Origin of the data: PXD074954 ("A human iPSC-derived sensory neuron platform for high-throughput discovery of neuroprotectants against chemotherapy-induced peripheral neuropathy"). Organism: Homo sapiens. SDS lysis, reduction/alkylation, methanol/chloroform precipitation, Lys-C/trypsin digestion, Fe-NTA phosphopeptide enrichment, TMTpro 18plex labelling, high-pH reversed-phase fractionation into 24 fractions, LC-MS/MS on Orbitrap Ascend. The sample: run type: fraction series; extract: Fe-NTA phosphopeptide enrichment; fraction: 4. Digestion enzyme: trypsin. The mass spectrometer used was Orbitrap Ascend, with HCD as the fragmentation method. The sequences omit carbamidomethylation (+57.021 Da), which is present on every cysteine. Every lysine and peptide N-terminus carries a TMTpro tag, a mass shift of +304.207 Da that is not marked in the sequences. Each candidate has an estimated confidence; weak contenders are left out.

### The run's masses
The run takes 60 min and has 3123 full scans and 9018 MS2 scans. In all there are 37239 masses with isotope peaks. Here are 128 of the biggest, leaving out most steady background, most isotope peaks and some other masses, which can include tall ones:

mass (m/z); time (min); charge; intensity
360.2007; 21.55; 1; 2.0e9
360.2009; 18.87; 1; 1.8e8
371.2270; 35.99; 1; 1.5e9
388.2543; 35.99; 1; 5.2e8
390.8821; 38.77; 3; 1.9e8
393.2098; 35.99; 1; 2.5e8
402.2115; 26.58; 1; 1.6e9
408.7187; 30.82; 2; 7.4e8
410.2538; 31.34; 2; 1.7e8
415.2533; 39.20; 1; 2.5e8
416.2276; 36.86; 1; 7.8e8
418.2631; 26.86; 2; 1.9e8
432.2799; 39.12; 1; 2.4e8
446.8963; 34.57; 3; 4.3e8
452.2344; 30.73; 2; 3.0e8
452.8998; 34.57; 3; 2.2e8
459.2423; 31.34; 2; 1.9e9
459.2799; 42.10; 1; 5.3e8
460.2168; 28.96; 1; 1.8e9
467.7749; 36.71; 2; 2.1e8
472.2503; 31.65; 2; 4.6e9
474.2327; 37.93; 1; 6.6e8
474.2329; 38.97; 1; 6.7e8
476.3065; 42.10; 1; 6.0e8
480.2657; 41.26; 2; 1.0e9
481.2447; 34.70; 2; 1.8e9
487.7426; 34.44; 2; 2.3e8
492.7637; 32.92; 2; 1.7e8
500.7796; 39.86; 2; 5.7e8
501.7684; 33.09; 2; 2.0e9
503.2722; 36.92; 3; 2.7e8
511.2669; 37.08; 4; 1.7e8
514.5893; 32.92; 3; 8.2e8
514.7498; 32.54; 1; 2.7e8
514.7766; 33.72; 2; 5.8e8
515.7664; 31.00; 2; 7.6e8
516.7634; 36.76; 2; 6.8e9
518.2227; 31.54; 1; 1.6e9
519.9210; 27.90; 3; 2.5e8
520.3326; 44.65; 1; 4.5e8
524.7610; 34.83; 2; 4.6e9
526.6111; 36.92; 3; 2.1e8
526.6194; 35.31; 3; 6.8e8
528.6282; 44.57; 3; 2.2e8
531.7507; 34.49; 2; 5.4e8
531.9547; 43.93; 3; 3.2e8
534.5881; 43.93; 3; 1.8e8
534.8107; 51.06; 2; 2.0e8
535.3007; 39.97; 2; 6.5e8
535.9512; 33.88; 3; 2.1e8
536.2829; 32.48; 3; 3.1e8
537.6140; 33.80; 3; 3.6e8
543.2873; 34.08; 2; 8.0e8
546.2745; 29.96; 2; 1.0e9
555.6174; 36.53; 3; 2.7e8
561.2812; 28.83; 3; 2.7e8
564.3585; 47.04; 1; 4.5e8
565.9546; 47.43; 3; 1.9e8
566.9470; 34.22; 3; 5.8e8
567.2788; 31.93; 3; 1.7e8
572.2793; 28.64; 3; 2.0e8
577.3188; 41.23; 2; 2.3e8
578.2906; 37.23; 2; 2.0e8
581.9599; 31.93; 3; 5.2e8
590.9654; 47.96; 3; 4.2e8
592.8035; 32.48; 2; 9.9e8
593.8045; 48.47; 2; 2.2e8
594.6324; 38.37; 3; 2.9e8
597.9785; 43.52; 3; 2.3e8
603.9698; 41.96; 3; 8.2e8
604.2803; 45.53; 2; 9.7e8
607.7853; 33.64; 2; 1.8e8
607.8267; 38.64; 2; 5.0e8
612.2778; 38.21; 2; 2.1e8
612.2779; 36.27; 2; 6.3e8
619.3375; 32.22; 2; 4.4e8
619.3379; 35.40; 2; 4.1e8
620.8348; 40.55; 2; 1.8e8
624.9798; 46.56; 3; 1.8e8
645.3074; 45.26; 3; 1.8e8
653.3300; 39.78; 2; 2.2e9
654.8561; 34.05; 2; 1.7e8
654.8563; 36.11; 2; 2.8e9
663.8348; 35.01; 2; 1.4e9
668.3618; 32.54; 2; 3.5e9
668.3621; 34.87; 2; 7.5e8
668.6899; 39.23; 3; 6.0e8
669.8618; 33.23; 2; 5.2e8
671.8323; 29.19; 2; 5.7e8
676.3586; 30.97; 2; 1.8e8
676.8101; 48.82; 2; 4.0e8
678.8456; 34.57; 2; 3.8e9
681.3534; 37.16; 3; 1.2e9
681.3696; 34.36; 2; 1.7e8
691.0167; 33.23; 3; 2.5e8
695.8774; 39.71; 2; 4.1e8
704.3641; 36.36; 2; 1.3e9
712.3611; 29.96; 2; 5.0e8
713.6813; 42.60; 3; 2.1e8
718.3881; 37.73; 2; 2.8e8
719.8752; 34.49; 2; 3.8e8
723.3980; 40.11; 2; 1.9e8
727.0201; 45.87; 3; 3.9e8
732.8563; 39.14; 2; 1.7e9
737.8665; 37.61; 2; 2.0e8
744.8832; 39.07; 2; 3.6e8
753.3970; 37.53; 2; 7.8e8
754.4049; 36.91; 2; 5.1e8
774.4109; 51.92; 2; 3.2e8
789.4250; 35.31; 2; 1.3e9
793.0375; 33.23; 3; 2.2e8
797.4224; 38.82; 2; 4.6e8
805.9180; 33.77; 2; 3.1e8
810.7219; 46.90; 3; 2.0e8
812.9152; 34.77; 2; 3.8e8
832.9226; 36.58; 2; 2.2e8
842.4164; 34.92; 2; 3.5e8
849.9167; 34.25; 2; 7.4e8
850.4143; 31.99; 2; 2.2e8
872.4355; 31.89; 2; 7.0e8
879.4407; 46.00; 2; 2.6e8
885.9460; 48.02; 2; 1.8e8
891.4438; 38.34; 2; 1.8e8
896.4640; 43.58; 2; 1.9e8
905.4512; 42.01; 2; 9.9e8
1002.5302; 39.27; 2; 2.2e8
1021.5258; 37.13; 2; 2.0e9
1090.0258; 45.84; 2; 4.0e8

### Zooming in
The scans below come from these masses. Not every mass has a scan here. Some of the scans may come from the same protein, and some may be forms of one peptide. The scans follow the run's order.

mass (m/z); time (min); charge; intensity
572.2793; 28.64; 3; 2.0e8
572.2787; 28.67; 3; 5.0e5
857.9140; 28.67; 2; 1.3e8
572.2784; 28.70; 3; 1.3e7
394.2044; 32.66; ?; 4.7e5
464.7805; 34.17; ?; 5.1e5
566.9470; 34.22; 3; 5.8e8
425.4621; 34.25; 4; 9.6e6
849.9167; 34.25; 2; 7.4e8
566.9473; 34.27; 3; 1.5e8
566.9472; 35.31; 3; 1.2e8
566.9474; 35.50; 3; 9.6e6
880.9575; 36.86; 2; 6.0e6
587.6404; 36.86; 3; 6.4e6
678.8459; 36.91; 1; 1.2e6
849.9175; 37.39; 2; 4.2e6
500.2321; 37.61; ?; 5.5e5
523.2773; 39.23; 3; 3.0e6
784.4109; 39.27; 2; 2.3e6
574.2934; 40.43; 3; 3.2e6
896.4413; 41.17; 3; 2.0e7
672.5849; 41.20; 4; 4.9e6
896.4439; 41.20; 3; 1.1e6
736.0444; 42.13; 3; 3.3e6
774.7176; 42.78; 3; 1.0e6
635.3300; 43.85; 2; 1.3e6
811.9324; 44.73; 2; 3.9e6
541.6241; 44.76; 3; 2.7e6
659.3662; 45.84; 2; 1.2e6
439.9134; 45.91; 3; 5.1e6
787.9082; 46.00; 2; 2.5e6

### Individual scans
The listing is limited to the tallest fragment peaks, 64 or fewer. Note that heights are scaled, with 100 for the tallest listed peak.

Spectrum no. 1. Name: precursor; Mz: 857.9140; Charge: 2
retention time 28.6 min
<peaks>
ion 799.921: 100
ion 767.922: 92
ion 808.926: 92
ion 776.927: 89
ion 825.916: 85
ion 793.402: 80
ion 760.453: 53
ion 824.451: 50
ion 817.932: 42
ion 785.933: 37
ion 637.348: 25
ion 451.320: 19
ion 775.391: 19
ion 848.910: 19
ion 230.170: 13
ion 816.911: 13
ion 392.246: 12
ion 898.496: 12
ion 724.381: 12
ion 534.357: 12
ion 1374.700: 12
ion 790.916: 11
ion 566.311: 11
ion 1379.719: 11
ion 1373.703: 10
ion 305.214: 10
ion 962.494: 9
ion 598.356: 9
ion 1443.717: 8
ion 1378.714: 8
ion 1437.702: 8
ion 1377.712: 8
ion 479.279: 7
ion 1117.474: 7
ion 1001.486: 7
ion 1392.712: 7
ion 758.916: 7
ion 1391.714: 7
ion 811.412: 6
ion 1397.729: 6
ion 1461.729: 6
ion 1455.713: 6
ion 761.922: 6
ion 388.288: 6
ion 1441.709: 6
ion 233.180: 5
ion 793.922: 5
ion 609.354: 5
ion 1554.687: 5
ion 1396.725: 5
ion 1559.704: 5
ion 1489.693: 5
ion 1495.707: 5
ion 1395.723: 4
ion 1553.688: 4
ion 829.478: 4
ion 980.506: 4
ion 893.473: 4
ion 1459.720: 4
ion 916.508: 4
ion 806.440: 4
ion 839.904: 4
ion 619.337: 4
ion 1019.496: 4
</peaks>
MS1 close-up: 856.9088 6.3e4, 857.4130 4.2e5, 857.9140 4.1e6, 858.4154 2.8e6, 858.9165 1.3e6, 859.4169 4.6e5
Rank 1: SSSASS(+79.97)PEM(+15.99)K (confident, 99%)
From: Serine/arginine repetitive matrix protein 2 (SRRM2, Q9UQ35)
Explained peaks: 808.926 = precursor-98^2, 825.916 = precursor-64^2, 793.402 = b6-98, 760.453 = y4-64, 824.451 = y4, 637.348 = b4, 451.320 = y1, 848.910 = precursor-18^2, 392.246 = b1, 724.381 = b5, 534.357 = y2-64, 566.311 = b3, 305.214 = tag ion, 598.356 = y2, 479.279 = b2, 1117.474 = b8, 609.354 = a4, 980.506 = y6-98, 893.473 = y5-98, 806.440 = y4-18, 619.337 = b4-18, 1019.496 = b8-98

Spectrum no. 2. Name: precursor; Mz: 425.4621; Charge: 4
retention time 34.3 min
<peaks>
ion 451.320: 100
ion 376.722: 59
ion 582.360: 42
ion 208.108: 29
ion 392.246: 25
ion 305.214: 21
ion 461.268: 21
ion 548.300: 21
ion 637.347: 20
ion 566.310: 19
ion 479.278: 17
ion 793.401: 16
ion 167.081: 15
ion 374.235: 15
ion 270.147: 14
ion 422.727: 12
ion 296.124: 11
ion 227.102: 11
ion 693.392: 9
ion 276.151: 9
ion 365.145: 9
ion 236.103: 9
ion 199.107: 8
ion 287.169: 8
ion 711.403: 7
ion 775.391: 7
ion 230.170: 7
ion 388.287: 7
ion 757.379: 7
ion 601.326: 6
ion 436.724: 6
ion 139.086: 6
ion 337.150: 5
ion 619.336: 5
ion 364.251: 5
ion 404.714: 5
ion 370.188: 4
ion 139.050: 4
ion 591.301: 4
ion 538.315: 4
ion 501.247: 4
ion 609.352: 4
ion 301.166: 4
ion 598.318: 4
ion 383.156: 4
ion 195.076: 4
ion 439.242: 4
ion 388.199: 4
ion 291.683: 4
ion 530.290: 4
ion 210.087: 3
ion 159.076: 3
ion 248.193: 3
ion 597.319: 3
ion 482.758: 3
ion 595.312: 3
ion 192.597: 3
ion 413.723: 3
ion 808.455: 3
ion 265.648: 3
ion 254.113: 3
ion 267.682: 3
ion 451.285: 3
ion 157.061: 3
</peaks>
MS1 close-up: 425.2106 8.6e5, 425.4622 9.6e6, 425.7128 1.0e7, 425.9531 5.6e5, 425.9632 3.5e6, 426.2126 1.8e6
Relative to scan 1, this peptide measures about 15.99 Da lighter. Recurring here: that scan's b1, b2, b3, b4 and y1. Moved by the same mass: scan 1's y2 to 582.360, y4 to 808.455.
Rank 1: SSSASS(+79.97)PEMK (probable, 95%)
From: Serine/arginine repetitive matrix protein 2 (SRRM2, Q9UQ35)
Explained peaks: 451.320 = y1, 582.360 = y2, 392.246 = b1, 305.214 = tag ion, 461.268 = b2-18, 548.300 = b3-18, 637.347 = b4, 566.310 = b3, 479.278 = b2, 793.401 = b6-98, 227.102 = internal-PE, 693.392 = y3-18, 199.107 = internal-PE-28, 711.403 = y3, 619.336 = b4-18, 364.251 = a1, 538.315 = a3, 609.352 = a4, 439.242 = y5-98^2, 291.683 = y2^2, 159.076 = internal-SA, 482.758 = y6-98^2, 808.455 = y4, 451.285 = a2

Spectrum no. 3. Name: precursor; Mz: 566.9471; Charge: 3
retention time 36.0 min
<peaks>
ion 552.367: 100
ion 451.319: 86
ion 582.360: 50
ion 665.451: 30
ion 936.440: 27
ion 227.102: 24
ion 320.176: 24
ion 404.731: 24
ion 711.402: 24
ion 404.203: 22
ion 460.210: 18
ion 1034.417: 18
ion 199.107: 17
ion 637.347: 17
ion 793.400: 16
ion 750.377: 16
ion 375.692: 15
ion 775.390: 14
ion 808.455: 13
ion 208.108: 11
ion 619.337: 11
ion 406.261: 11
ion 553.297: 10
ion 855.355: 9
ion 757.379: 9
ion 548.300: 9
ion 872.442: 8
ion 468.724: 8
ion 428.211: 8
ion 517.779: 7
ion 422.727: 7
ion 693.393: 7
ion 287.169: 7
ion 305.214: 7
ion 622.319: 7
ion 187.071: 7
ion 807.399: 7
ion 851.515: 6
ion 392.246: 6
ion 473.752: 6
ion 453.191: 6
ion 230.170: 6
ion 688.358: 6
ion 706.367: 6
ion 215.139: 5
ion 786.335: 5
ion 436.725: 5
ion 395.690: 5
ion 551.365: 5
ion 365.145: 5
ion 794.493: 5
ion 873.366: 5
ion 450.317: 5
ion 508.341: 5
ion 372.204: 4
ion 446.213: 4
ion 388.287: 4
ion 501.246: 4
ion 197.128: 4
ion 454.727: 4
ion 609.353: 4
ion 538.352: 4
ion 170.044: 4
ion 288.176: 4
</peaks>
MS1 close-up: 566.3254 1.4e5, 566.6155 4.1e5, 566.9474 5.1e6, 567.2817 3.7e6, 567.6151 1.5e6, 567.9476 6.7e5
Rank 1: SSSASS(+79.97)PEMK (unlikely, 35%); or SSSAS(+79.97)SPEMK (unlikely, 30%); or SSS(+79.97)ASSPEMK (unlikely, 20%); or SS(+79.97)SASSPEMK (unlikely, 15%)
From: Serine/arginine repetitive matrix protein 2 (SRRM2, Q9UQ35)
Explained peaks (top candidate): 451.319 = y1, 582.360 = y2, 404.731 = y4^2, 711.402 = y3, 637.347 = b4, 793.400 = b6-98, 808.455 = y4, 619.337 = b4-18, 548.300 = b3-18, 693.393 = y3-18, 305.214 = tag ion, 392.246 = b1, 706.367 = b5-18, 873.366 = b6-18, 609.353 = a4

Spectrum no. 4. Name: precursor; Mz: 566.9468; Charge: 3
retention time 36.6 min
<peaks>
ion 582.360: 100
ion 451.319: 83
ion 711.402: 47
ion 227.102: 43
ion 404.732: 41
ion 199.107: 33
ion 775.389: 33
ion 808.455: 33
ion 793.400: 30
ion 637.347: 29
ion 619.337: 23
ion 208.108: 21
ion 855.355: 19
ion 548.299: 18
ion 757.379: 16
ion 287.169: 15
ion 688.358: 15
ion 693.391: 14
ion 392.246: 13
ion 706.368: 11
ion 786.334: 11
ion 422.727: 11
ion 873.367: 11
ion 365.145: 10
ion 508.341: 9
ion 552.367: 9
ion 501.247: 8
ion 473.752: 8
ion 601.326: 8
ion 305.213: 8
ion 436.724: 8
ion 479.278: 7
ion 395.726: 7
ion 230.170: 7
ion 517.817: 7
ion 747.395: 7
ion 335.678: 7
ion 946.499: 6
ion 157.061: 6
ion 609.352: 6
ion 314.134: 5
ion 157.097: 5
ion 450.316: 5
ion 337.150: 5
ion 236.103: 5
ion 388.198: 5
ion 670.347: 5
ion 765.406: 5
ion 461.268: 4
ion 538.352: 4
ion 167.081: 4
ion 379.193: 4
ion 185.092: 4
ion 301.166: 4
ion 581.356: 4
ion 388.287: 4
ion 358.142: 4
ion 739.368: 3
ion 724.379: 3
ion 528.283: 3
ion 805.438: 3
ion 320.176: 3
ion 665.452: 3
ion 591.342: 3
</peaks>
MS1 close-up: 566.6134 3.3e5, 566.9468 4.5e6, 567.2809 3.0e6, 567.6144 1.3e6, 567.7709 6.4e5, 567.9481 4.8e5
Same neutral mass as scan 2, in a different charge state, but 2 min later. Recurring here: scan 2's b1, b2, b4, y1, y2, y3 and y4.
Rank 1: SSSASS(+79.97)PEMK (probable, 90%); or SSSAS(+79.97)SPEMK (unlikely, 5%)
From: Serine/arginine repetitive matrix protein 2 (SRRM2, Q9UQ35)
Explained peaks (top candidate): 582.360 = y2, 451.319 = y1, 711.402 = y3, 227.102 = internal-PE, 404.732 = y4^2, 199.107 = internal-PE-28, 808.455 = y4, 793.400 = b6-98, 637.347 = b4, 619.337 = b4-18, 548.299 = b3-18, 693.391 = y3-18, 392.246 = b1, 706.368 = b5-18, 873.367 = b6-18, 305.213 = tag ion, 479.278 = b2, 395.726 = y4-18^2, 609.352 = a4, 461.268 = b2-18, 358.142 = internal-PEM, 724.379 = b5

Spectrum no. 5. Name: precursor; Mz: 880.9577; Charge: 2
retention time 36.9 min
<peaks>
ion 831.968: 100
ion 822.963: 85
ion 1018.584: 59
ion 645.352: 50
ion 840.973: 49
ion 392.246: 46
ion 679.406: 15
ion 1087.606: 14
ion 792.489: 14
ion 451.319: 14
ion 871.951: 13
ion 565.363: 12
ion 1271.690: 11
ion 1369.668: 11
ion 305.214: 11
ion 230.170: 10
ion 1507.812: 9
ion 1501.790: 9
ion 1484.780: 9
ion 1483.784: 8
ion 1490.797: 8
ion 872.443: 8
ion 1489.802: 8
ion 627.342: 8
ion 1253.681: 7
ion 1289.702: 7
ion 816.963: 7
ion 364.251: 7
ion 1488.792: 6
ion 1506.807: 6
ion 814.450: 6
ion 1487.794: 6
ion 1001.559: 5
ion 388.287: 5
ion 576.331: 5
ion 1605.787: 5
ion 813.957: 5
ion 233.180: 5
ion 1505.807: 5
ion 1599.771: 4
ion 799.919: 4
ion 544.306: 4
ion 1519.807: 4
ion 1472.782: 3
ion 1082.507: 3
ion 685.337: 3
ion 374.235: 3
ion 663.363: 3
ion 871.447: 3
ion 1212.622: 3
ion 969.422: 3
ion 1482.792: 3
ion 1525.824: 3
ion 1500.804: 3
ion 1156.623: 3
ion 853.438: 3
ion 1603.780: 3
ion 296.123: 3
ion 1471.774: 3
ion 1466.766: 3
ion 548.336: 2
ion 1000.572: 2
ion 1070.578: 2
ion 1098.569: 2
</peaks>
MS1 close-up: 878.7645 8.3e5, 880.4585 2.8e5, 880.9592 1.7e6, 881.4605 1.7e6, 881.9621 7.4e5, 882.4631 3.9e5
Rank 1: SPSS(+79.97)PELNNK (confident, 99%)
From: Serine/arginine repetitive matrix protein 2 (SRRM2, Q9UQ35)
Explained peaks: 831.968 = precursor-98^2, 1018.584 = y6, 645.352 = b4-98, 392.246 = b1, 679.406 = y3, 1087.606 = y7-98, 792.489 = y4, 451.319 = y1, 871.951 = precursor-18^2, 565.363 = y2, 1271.690 = y9-98, 1369.668 = y9, 305.214 = tag ion, 872.443 = precursor-17^2, 364.251 = a1, 1001.559 = y6-17, 576.331 = b3, 544.306 = y7-98^2, 1082.507 = b7, 685.337 = y9^2, 871.447 = b6-98, 1212.622 = b9-98, 969.422 = b6, 548.336 = a3, 1000.572 = y6-18, 1098.569 = b8-98

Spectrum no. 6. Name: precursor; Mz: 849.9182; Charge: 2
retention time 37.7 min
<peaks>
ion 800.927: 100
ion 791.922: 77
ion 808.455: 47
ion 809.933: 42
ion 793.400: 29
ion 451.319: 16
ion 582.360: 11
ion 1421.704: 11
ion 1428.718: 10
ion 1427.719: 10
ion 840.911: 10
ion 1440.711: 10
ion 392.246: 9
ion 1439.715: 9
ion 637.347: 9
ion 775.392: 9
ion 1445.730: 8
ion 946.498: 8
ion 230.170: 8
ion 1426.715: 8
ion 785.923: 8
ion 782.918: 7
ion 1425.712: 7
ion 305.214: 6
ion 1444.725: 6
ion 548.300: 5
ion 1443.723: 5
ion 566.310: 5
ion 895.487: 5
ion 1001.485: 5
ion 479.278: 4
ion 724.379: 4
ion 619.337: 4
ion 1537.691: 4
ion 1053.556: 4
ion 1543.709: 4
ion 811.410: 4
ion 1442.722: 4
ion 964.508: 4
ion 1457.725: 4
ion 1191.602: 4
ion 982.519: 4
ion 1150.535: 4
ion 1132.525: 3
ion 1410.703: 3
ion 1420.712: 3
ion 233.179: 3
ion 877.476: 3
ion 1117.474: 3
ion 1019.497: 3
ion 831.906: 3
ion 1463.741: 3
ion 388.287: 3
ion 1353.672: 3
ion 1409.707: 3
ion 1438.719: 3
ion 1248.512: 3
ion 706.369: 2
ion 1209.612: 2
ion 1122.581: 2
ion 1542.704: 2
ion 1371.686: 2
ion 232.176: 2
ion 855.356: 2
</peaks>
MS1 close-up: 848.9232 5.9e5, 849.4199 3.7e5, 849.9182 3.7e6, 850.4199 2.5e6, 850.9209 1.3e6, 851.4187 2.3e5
Same neutral mass as scan 2, at another charge, but 3 min later. The peaks in common include scan 2's b1, b2, b3, b4, y1, y2 and y4.
Rank 1: SSSASS(+79.97)PEMK (probable, 85%); or SSSAS(+79.97)SPEMK (unlikely, 15%)
From: Serine/arginine repetitive matrix protein 2 (SRRM2, Q9UQ35)
Explained peaks (top candidate): 800.927 = precursor-98^2, 808.455 = y4, 793.400 = b6-98, 451.319 = y1, 582.360 = y2, 840.911 = precursor-18^2, 392.246 = b1, 637.347 = b4, 305.214 = tag ion, 548.300 = b3-18, 566.310 = b3, 479.278 = b2, 724.379 = b5, 619.337 = b4-18, 964.508 = y6-98, 1150.535 = b9-98, 877.476 = y5-98, 1117.474 = b8, 1019.497 = b8-98, 1248.512 = b9, 706.369 = b5-18, 1209.612 = y9-98, 1122.581 = y8-98

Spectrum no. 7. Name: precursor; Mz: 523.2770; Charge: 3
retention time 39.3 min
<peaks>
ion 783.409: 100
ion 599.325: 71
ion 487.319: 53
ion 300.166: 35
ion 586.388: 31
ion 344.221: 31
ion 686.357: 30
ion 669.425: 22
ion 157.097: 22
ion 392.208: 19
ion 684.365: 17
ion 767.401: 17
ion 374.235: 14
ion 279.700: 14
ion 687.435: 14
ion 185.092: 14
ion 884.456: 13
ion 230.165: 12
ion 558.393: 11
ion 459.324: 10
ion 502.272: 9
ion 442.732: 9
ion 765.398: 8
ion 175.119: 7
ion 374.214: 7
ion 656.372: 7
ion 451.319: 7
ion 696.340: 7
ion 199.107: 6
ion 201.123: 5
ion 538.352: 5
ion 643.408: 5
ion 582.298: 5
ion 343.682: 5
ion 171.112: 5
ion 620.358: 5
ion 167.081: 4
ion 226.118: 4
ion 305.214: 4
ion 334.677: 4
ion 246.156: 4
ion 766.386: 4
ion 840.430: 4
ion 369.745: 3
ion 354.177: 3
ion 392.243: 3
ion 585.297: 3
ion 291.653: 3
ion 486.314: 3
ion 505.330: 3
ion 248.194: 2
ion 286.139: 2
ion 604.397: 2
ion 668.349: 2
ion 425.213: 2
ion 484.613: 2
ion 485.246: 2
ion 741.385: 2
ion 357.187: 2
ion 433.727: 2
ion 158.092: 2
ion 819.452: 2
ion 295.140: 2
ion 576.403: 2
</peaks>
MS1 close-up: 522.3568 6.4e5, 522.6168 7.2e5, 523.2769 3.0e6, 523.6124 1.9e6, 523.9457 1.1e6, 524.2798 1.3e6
Rank 1: S(+79.97)LVTPSPQQAR (confident, 99%)
From: Isoform 2 of Mitochondrial fission factor (MFF, Q9GZY8-2)
Explained peaks: 783.409 = y7, 599.325 = y5, 487.319 = b2-98, 300.166 = y5^2, 586.388 = b3-98, 686.357 = y6, 157.097 = internal-PS-28, 392.208 = y7^2, 684.365 = b3, 767.401 = b4-18, 687.435 = b4-98, 185.092 = internal-PS, 884.456 = y8, 502.272 = y4, 442.732 = y8^2, 765.398 = y7-18, 175.119 = y1, 374.214 = y3, 656.372 = a3, 199.107 = internal-TP, 201.123 = internal-VT, 582.298 = y5-17, 343.682 = y6^2, 171.112 = internal-TP-28, 167.081 = internal-PS-18, 226.118 = internal-PQ, 305.214 = tag ion, 334.677 = y6-18^2, 246.156 = y2, 766.386 = y7-17, 354.177 = internal-PQQ, 585.297 = b2, 291.653 = y5-17^2, 286.139 = internal-TPS, 668.349 = y6-18, 425.213 = internal-PQQA, 485.246 = y4-17, 357.187 = y3-17, 433.727 = y8-18^2, 158.092 = y1-17

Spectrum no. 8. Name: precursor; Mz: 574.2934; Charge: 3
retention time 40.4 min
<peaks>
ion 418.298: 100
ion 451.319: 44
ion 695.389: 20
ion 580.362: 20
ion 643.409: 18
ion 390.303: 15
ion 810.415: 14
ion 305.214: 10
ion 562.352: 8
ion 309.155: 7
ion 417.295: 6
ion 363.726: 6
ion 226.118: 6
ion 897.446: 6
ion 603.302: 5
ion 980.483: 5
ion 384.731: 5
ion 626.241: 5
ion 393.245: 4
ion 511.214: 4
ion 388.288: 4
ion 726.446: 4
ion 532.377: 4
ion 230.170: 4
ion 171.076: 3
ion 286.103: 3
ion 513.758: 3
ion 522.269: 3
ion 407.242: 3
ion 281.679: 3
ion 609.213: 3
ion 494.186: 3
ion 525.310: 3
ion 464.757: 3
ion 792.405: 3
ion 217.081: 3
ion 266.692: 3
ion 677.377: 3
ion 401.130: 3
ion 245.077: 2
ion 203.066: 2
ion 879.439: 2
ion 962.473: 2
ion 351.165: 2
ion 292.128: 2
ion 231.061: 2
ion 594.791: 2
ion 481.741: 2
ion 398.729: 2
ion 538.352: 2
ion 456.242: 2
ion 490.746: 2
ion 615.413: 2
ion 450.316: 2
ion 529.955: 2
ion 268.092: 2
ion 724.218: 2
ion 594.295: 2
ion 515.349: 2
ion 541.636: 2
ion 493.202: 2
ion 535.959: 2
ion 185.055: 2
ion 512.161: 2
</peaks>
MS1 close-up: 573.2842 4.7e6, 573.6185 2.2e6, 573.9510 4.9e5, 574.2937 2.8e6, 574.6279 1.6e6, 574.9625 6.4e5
Rank 1: LPQT(+79.97)SDDEK (probable, 90%); or LPQTS(+79.97)DDEK (unlikely, 5%)
From: SRA stem-loop-interacting RNA-binding protein, mitochondrial (SLIRP, Q9GZT3)
Explained peaks (top candidate): 418.298 = b1, 451.319 = y1, 695.389 = y3, 580.362 = y2, 643.409 = b3, 390.303 = a1, 810.415 = y4, 305.214 = tag ion, 562.352 = y2-18, 226.118 = internal-PQ, 897.446 = y5, 603.302 = y8-98^2, 980.483 = y6-98, 726.446 = b4-98, 281.679 = y2-18^2, 792.405 = y4-18, 217.081 = internal-DE-28, 677.377 = y3-18, 245.077 = internal-DE, 203.066 = internal-SD, 879.439 = y5-18, 231.061 = internal-DD, 490.746 = y6-98^2, 615.413 = a3, 724.218 = internal-PQT(+79.97)SDD, 515.349 = b2, 541.636 = precursor-98^3, 185.055 = internal-SD-18

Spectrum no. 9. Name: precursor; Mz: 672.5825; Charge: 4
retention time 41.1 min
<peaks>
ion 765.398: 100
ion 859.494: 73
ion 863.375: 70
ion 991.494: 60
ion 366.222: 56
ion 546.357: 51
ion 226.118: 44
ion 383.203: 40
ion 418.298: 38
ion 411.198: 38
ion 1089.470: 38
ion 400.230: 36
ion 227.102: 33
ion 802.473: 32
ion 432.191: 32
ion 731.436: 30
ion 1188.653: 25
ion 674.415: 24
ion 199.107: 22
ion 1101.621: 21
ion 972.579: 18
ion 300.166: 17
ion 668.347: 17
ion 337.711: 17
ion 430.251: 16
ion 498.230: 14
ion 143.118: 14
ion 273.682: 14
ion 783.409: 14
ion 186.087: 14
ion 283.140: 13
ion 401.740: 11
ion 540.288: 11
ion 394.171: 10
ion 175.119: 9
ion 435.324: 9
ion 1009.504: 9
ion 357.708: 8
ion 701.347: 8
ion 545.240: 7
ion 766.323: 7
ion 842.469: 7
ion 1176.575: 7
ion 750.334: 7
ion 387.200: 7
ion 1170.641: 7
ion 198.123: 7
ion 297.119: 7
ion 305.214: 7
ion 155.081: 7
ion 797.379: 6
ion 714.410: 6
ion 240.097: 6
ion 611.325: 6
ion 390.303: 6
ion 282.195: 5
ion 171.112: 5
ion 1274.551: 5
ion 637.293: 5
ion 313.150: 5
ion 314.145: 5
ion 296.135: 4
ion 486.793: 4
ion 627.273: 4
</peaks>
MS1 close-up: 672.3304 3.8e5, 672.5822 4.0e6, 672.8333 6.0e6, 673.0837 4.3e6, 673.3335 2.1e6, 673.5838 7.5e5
Rank 1: LQQGAGLESPQGQPEPGAAS(+79.97)PQR (confident, 99%)
From: Coiled-coil domain-containing protein 86 (CCDC86, Q9H6F5)
Explained peaks: 765.398 = y8-98, 859.494 = b6, 863.375 = y8, 991.494 = y10-98, 546.357 = b2, 226.118 = internal-PQ, 383.203 = y3-17, 418.298 = b1, 411.198 = internal-PQGQ, 1089.470 = y10, 400.230 = y3, 227.102 = internal-PE, 802.473 = b5, 432.191 = y8^2, 731.436 = b4, 1188.653 = b9, 674.415 = b3, 199.107 = internal-PE-28, 1101.621 = b8, 972.579 = b7, 668.347 = y7-98, 143.118 = internal-GL-28, 186.087 = internal-QG, 283.140 = internal-PQG, 540.288 = y5-98, 175.119 = y1, 701.347 = y14-98^2, 545.240 = y10^2, 766.323 = y7, 842.469 = b6-17, 1176.575 = y12-98, 750.334 = y14^2, 1170.641 = b9-18, 198.123 = internal-PQ-28, 305.214 = tag ion, 155.081 = internal-PG, 714.410 = b4-17, 611.325 = y6-98, 390.303 = a1, 171.112 = internal-GL, 1274.551 = y12, 637.293 = internal-PQGQPE, 313.150 = internal-SPQ, 314.145 = internal-QQG

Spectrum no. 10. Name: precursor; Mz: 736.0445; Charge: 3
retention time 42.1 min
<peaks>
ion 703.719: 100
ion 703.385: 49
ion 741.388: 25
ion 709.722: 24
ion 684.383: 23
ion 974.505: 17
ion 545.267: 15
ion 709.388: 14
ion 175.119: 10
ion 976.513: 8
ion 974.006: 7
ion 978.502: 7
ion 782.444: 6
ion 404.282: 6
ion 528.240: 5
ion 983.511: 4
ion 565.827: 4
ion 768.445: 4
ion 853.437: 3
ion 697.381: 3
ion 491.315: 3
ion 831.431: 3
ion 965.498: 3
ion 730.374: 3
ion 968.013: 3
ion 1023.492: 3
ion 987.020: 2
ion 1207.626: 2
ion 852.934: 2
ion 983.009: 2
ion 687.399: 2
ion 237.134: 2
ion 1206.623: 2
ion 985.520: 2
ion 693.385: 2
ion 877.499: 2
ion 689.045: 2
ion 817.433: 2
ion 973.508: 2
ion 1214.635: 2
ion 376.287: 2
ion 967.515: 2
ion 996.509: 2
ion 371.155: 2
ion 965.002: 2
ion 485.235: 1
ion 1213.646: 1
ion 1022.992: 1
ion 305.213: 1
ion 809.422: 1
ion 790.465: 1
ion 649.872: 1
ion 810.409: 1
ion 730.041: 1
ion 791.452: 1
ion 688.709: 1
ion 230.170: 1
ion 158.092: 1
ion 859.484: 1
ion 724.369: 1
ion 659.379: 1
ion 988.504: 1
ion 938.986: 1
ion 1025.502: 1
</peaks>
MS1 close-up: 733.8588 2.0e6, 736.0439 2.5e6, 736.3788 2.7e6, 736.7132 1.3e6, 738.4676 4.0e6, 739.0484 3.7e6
Rank 1: VSPTTSPRPAS(+79.97)PVPGSER (confident, 99%)
From: GAS2-like protein 1 (GAS2L1, Q99501)
Explained peaks: 703.719 = precursor-98^3 isotope, 703.385 = precursor-98^3, 741.388 = y7, 684.383 = b11-98^2, 545.267 = y5, 175.119 = y1, 978.502 = y10-98, 782.444 = b13-98^2, 404.282 = b1, 528.240 = y5-17, 565.827 = b8^2, 853.437 = y17-98^2 isotope, 491.315 = b2, 831.431 = b13^2, 730.374 = precursor-17^3, 968.013 = b17-98^2 isotope, 852.934 = y17-98^2, 877.499 = b6, 376.287 = a1, 967.515 = b17-98^2, 371.155 = internal-PGSE, 305.213 = tag ion, 809.422 = y16-98^2, 790.465 = b5, 649.872 = b10^2, 810.409 = y8-98, 730.041 = precursor-18^3, 158.092 = y1-17, 859.484 = b6-18

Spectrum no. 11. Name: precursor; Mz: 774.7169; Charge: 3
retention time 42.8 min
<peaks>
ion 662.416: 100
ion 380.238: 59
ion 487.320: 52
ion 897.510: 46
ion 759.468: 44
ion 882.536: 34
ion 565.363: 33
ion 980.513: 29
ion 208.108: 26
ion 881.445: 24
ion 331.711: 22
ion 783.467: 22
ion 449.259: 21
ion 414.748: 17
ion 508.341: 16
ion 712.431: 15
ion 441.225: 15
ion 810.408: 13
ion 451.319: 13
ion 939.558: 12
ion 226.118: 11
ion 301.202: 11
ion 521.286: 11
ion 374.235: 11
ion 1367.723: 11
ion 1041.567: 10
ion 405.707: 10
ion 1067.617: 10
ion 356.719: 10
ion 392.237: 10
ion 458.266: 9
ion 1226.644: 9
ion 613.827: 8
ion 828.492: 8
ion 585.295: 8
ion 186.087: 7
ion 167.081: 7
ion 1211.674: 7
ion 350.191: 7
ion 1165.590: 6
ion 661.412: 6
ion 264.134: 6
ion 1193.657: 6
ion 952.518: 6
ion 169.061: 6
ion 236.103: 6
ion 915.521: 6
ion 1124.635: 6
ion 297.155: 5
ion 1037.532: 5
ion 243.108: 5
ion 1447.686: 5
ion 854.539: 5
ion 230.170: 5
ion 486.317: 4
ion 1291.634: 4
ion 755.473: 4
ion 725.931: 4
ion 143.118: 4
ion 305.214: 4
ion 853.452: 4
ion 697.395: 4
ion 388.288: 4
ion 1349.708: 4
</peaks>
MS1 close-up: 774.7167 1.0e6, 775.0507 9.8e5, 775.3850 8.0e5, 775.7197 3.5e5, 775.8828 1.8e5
Rank 1: S(+79.97)LPQAVGQGSSS(+79.97)PPGGK (confident, 98%)
From: Kinesin-like protein KIF26B (KIF26B, Q2KJY2)
Explained peaks: 662.416 = y4, 380.238 = y5^2, 487.320 = b2-98, 759.468 = y5, 882.536 = b6-98, 565.363 = y3, 980.513 = b6, 881.445 = b5, 331.711 = y4^2, 783.467 = b5-98, 414.748 = y6-98^2, 508.341 = y2, 712.431 = b4-98, 810.408 = b4, 451.319 = y1, 939.558 = b7-98, 226.118 = internal-PQ, 1067.617 = b8-98, 458.266 = y7-98^2, 828.492 = y6-98, 585.295 = b2, 186.087 = internal-GQ, 1211.674 = b10-98, 1165.590 = b8, 952.518 = a6, 915.521 = y7-98, 1124.635 = b9-98, 297.155 = internal-PQA, 1037.532 = b7, 243.108 = internal-GQG, 1291.634 = b10-18, 305.214 = tag ion, 853.452 = a5

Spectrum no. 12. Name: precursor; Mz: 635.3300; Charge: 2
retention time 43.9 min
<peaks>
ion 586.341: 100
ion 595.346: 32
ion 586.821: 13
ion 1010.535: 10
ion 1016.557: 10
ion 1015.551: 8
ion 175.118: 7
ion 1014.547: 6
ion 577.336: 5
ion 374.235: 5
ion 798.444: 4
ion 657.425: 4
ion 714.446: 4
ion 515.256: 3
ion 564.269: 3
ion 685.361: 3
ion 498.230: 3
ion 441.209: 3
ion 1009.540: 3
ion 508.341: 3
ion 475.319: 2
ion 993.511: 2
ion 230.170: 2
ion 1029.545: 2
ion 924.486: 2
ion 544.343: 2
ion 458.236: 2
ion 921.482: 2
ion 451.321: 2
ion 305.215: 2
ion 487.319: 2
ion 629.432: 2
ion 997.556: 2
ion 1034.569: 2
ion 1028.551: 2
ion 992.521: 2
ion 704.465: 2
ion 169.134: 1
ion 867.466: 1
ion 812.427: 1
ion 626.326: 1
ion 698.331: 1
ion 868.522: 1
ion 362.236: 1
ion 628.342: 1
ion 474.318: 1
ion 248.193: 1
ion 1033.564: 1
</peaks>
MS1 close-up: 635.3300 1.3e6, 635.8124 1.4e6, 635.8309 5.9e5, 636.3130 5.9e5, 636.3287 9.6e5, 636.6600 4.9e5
Rank 1: S(+79.97)LGLGPGER (confident, 99%)
From: S1 RNA-binding domain-containing protein 1 (SRBD1, Q8N5C6)
Explained peaks: 586.341 = precursor-98^2, 175.118 = y1, 798.444 = y8, 657.425 = b4-98, 714.446 = b5-98, 515.256 = y5, 685.361 = y7, 498.230 = y5-17, 441.209 = y4-17, 544.343 = b3-98, 458.236 = y4, 305.215 = tag ion, 487.319 = b2-98, 997.556 = b8-98, 812.427 = b5, 626.326 = precursor-18^2, 868.522 = b7-98, 628.342 = y6

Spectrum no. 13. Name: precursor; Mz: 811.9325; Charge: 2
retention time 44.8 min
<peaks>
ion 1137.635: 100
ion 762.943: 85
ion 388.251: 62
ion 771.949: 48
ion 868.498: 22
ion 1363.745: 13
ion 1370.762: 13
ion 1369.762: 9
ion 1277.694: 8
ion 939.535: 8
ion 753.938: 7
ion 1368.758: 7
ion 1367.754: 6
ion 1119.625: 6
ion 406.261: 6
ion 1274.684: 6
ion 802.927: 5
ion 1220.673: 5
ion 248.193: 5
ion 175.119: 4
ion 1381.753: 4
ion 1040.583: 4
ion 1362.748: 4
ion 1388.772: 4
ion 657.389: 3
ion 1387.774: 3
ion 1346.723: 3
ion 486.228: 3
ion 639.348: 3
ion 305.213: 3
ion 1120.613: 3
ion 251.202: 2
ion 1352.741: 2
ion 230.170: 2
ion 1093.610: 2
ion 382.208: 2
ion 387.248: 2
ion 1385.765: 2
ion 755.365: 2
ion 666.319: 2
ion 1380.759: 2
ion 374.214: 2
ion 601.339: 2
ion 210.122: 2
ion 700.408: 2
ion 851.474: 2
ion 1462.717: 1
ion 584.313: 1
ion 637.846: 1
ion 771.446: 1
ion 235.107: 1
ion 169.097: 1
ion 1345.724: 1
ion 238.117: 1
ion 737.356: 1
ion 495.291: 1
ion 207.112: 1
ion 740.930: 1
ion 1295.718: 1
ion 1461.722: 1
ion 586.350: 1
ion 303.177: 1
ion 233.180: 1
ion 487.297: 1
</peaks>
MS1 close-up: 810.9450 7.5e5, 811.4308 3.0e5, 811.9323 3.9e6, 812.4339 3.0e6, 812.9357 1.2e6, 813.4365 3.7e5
Rank 1: T(+79.97)PTAPAVNLAGAR (confident, 99%)
From: Serine/arginine repetitive matrix protein 2 (SRRM2, Q9UQ35)
Explained peaks: 1137.635 = y12, 762.943 = precursor-98^2, 868.498 = y9, 939.535 = y10, 1119.625 = y12-18, 802.927 = precursor-18^2, 175.119 = y1, 1040.583 = y11, 657.389 = b4-98, 486.228 = b1, 305.213 = tag ion, 1120.613 = y12-17, 382.208 = internal-PAVN, 755.365 = b4, 666.319 = b3-18, 374.214 = y4, 601.339 = y6, 700.408 = y7, 851.474 = y9-17, 584.313 = y6-17, 771.446 = y8, 169.097 = internal-AP, 737.356 = b4-18, 495.291 = internal-PAVNL, 586.350 = b3-98, 303.177 = y3, 487.297 = y5

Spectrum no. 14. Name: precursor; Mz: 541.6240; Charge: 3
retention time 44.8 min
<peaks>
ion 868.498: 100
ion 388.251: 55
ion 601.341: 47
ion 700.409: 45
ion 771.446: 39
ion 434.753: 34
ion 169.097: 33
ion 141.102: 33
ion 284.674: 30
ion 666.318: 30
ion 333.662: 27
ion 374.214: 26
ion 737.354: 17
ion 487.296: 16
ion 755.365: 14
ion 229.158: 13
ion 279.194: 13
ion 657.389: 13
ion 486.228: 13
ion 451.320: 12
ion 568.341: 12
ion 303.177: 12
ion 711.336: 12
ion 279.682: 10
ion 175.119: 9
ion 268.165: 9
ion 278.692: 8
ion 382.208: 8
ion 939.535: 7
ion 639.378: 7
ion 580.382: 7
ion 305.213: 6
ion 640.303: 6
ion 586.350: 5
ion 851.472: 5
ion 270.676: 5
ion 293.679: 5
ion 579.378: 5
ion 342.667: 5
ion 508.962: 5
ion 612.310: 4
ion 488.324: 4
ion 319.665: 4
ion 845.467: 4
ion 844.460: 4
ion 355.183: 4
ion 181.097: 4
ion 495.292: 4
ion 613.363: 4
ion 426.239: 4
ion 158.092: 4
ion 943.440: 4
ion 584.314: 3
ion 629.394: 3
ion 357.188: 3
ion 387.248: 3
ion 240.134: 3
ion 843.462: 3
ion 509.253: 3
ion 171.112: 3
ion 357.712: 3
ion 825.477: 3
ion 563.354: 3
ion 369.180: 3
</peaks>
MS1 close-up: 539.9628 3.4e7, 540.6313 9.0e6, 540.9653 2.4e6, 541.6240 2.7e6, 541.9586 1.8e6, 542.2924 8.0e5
The same neutral mass as scan 13, in a different charge state and at about the same time. The peaks in common include scan 13's y3, y4, y5, y6, y7, y8, y9 and y10.
Rank 1: T(+79.97)PTAPAVNLAGAR (confident, 99%)
From: Serine/arginine repetitive matrix protein 2 (SRRM2, Q9UQ35)
Explained peaks: 868.498 = y9, 601.341 = y6, 700.409 = y7, 771.446 = y8, 434.753 = y9^2, 169.097 = internal-AP, 141.102 = internal-AP-28, 666.318 = b3-18, 374.214 = y4, 737.354 = b4-18, 487.296 = y5, 755.365 = b4, 657.389 = b4-98, 486.228 = b1, 303.177 = y3, 175.119 = y1, 268.165 = internal-PAV, 382.208 = internal-PAVN, 939.535 = y10, 305.213 = tag ion, 586.350 = b3-98, 851.472 = y9-17, 508.962 = precursor-98^3, 495.292 = internal-PAVNL, 426.239 = y9-17^2, 158.092 = y1-17, 584.314 = y6-17, 357.188 = y4-17, 240.134 = internal-APA, 171.112 = internal-AV, 825.477 = b6-98

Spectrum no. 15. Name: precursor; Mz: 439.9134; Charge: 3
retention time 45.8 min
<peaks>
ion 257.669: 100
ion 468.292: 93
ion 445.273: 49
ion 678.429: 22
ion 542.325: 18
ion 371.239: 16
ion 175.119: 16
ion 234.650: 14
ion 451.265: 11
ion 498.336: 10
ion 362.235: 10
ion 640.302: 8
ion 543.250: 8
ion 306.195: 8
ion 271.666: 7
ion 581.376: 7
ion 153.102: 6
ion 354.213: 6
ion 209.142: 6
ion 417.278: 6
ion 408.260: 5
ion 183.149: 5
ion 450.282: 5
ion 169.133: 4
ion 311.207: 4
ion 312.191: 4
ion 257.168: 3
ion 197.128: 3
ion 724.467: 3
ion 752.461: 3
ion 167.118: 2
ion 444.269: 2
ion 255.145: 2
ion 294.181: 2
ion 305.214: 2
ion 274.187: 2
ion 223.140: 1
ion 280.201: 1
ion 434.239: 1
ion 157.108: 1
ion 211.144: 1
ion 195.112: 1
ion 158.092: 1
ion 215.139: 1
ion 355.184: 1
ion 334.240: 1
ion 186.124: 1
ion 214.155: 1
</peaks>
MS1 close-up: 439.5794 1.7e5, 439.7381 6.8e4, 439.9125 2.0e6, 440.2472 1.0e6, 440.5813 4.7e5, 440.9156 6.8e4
Rank 1: GT(+79.97)PPLPPVR (confident, 99%)
From: Kinesin-like protein KIF26B (KIF26B, Q2KJY2)
Explained peaks: 468.292 = y4, 445.273 = b2-98, 678.429 = y6, 542.325 = b3-98, 371.239 = y3, 175.119 = y1, 234.650 = y4^2, 451.265 = y4-17, 362.235 = b1, 640.302 = b3, 543.250 = b2, 581.376 = y5, 354.213 = y3-17, 183.149 = internal-PL-28, 450.282 = y4-18, 169.133 = internal-PV-28, 197.128 = internal-PV, 752.461 = b5-98, 167.118 = internal-PP-28, 294.181 = internal-PPV, 305.214 = tag ion, 274.187 = y2, 434.239 = precursor-17^3, 157.108 = y1-18, 211.144 = internal-PL, 195.112 = internal-PP, 158.092 = y1-17, 334.240 = a1, 186.124 = y3^2

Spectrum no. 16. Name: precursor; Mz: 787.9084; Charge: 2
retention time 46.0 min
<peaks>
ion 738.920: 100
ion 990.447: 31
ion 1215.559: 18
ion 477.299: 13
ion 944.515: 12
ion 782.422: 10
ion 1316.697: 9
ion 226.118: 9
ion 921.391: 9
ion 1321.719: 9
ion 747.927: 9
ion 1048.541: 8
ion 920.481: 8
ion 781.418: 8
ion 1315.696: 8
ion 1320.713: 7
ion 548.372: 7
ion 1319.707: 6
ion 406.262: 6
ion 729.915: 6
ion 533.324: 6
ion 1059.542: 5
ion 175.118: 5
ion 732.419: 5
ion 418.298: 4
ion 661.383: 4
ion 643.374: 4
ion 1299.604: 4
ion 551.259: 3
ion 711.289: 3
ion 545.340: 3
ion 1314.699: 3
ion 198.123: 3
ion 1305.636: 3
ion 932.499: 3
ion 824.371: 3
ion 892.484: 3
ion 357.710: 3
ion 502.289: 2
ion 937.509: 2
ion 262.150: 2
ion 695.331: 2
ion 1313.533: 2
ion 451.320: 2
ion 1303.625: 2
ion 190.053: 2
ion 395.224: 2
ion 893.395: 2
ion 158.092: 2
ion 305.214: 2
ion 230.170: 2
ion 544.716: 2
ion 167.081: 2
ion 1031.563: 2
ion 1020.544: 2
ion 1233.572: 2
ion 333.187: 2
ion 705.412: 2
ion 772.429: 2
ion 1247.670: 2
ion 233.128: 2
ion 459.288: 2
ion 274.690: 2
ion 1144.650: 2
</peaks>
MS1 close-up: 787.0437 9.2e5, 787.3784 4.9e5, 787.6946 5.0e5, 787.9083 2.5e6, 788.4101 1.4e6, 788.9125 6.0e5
Rank 1: IDATS(+79.97)ASVLASR (possible, 55%); or IDATSAS(+79.97)VLASR (possible, 40%)
From: Protein disulfide-isomerase A4 (PDIA4, P13667)
Explained peaks (top candidate): 738.920 = precursor-98^2, 944.515 = y10-98, 533.324 = b2, 1059.542 = y11-98, 175.118 = y1, 418.298 = b1, 545.340 = y5, 932.499 = b7-98, 262.150 = y2, 158.092 = y1-17, 305.214 = tag ion, 1031.563 = b8-98, 333.187 = y3, 705.412 = b4, 772.429 = y8-98, 1144.650 = b9-98

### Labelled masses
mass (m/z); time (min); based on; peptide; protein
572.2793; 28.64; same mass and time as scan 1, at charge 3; SSSASS(+79.97)PEM(+15.99)K; SRRM2
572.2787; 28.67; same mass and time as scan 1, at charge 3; SSSASS(+79.97)PEM(+15.99)K; SRRM2
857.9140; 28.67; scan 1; SSSASS(+79.97)PEM(+15.99)K; SRRM2
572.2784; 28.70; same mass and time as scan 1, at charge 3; SSSASS(+79.97)PEM(+15.99)K; SRRM2
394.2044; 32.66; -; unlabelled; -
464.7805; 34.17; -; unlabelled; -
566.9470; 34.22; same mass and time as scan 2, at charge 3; SSSASS(+79.97)PEMK; SRRM2
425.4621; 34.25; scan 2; SSSASS(+79.97)PEMK; SRRM2
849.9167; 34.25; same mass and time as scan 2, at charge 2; SSSASS(+79.97)PEMK; SRRM2
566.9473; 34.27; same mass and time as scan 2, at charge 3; SSSASS(+79.97)PEMK; SRRM2
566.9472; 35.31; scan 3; SSSASS(+79.97)PEMK (site uncertain); SRRM2
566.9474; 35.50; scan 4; SSSASS(+79.97)PEMK (site uncertain); SRRM2
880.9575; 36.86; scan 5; SPSS(+79.97)PELNNK; SRRM2
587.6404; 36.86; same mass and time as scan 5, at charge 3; SPSS(+79.97)PELNNK; SRRM2
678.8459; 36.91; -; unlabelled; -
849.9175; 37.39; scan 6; SSSASS(+79.97)PEMK (site uncertain); SRRM2
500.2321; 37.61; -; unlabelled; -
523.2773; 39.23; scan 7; S(+79.97)LVTPSPQQAR; MFF
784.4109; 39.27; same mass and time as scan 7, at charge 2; S(+79.97)LVTPSPQQAR; MFF
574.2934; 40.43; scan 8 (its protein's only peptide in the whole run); LPQT(+79.97)SDDEK (site uncertain); SLIRP (rests on one peptide)
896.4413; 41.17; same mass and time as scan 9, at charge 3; LQQGAGLESPQGQPEPGAAS(+79.97)PQR; CCDC86
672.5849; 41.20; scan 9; LQQGAGLESPQGQPEPGAAS(+79.97)PQR; CCDC86
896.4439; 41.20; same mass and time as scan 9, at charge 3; LQQGAGLESPQGQPEPGAAS(+79.97)PQR; CCDC86
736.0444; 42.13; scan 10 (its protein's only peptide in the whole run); VSPTTSPRPAS(+79.97)PVPGSER; GAS2L1 (rests on one peptide)
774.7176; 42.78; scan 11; S(+79.97)LPQAVGQGSSS(+79.97)PPGGK; KIF26B
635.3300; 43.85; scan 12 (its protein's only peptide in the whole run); S(+79.97)LGLGPGER; SRBD1 (rests on one peptide)
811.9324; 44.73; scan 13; T(+79.97)PTAPAVNLAGAR; SRRM2
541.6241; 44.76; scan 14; T(+79.97)PTAPAVNLAGAR; SRRM2
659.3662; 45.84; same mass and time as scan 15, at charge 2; GT(+79.97)PPLPPVR; KIF26B
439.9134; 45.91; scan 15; GT(+79.97)PPLPPVR; KIF26B
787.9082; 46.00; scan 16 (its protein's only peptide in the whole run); IDATS(+79.97)ASVLASR (site uncertain); PDIA4 (rests on one peptide)

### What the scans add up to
- Scans 1, 2, 3, 4, 5, 6, 13 and 14: 3 peptides of Serine/arginine repetitive matrix protein 2 (SRRM2, Q9UQ35). These scans cover residues 1419-1428, 1499-1508 and 2289-2301 of its 2752 residues.
- Scans 11 and 15: 2 peptides of Kinesin-like protein KIF26B (KIF26B, Q2KJY2). These scans cover residues 1594-1602 and 1762-1778 of its 2108 residues.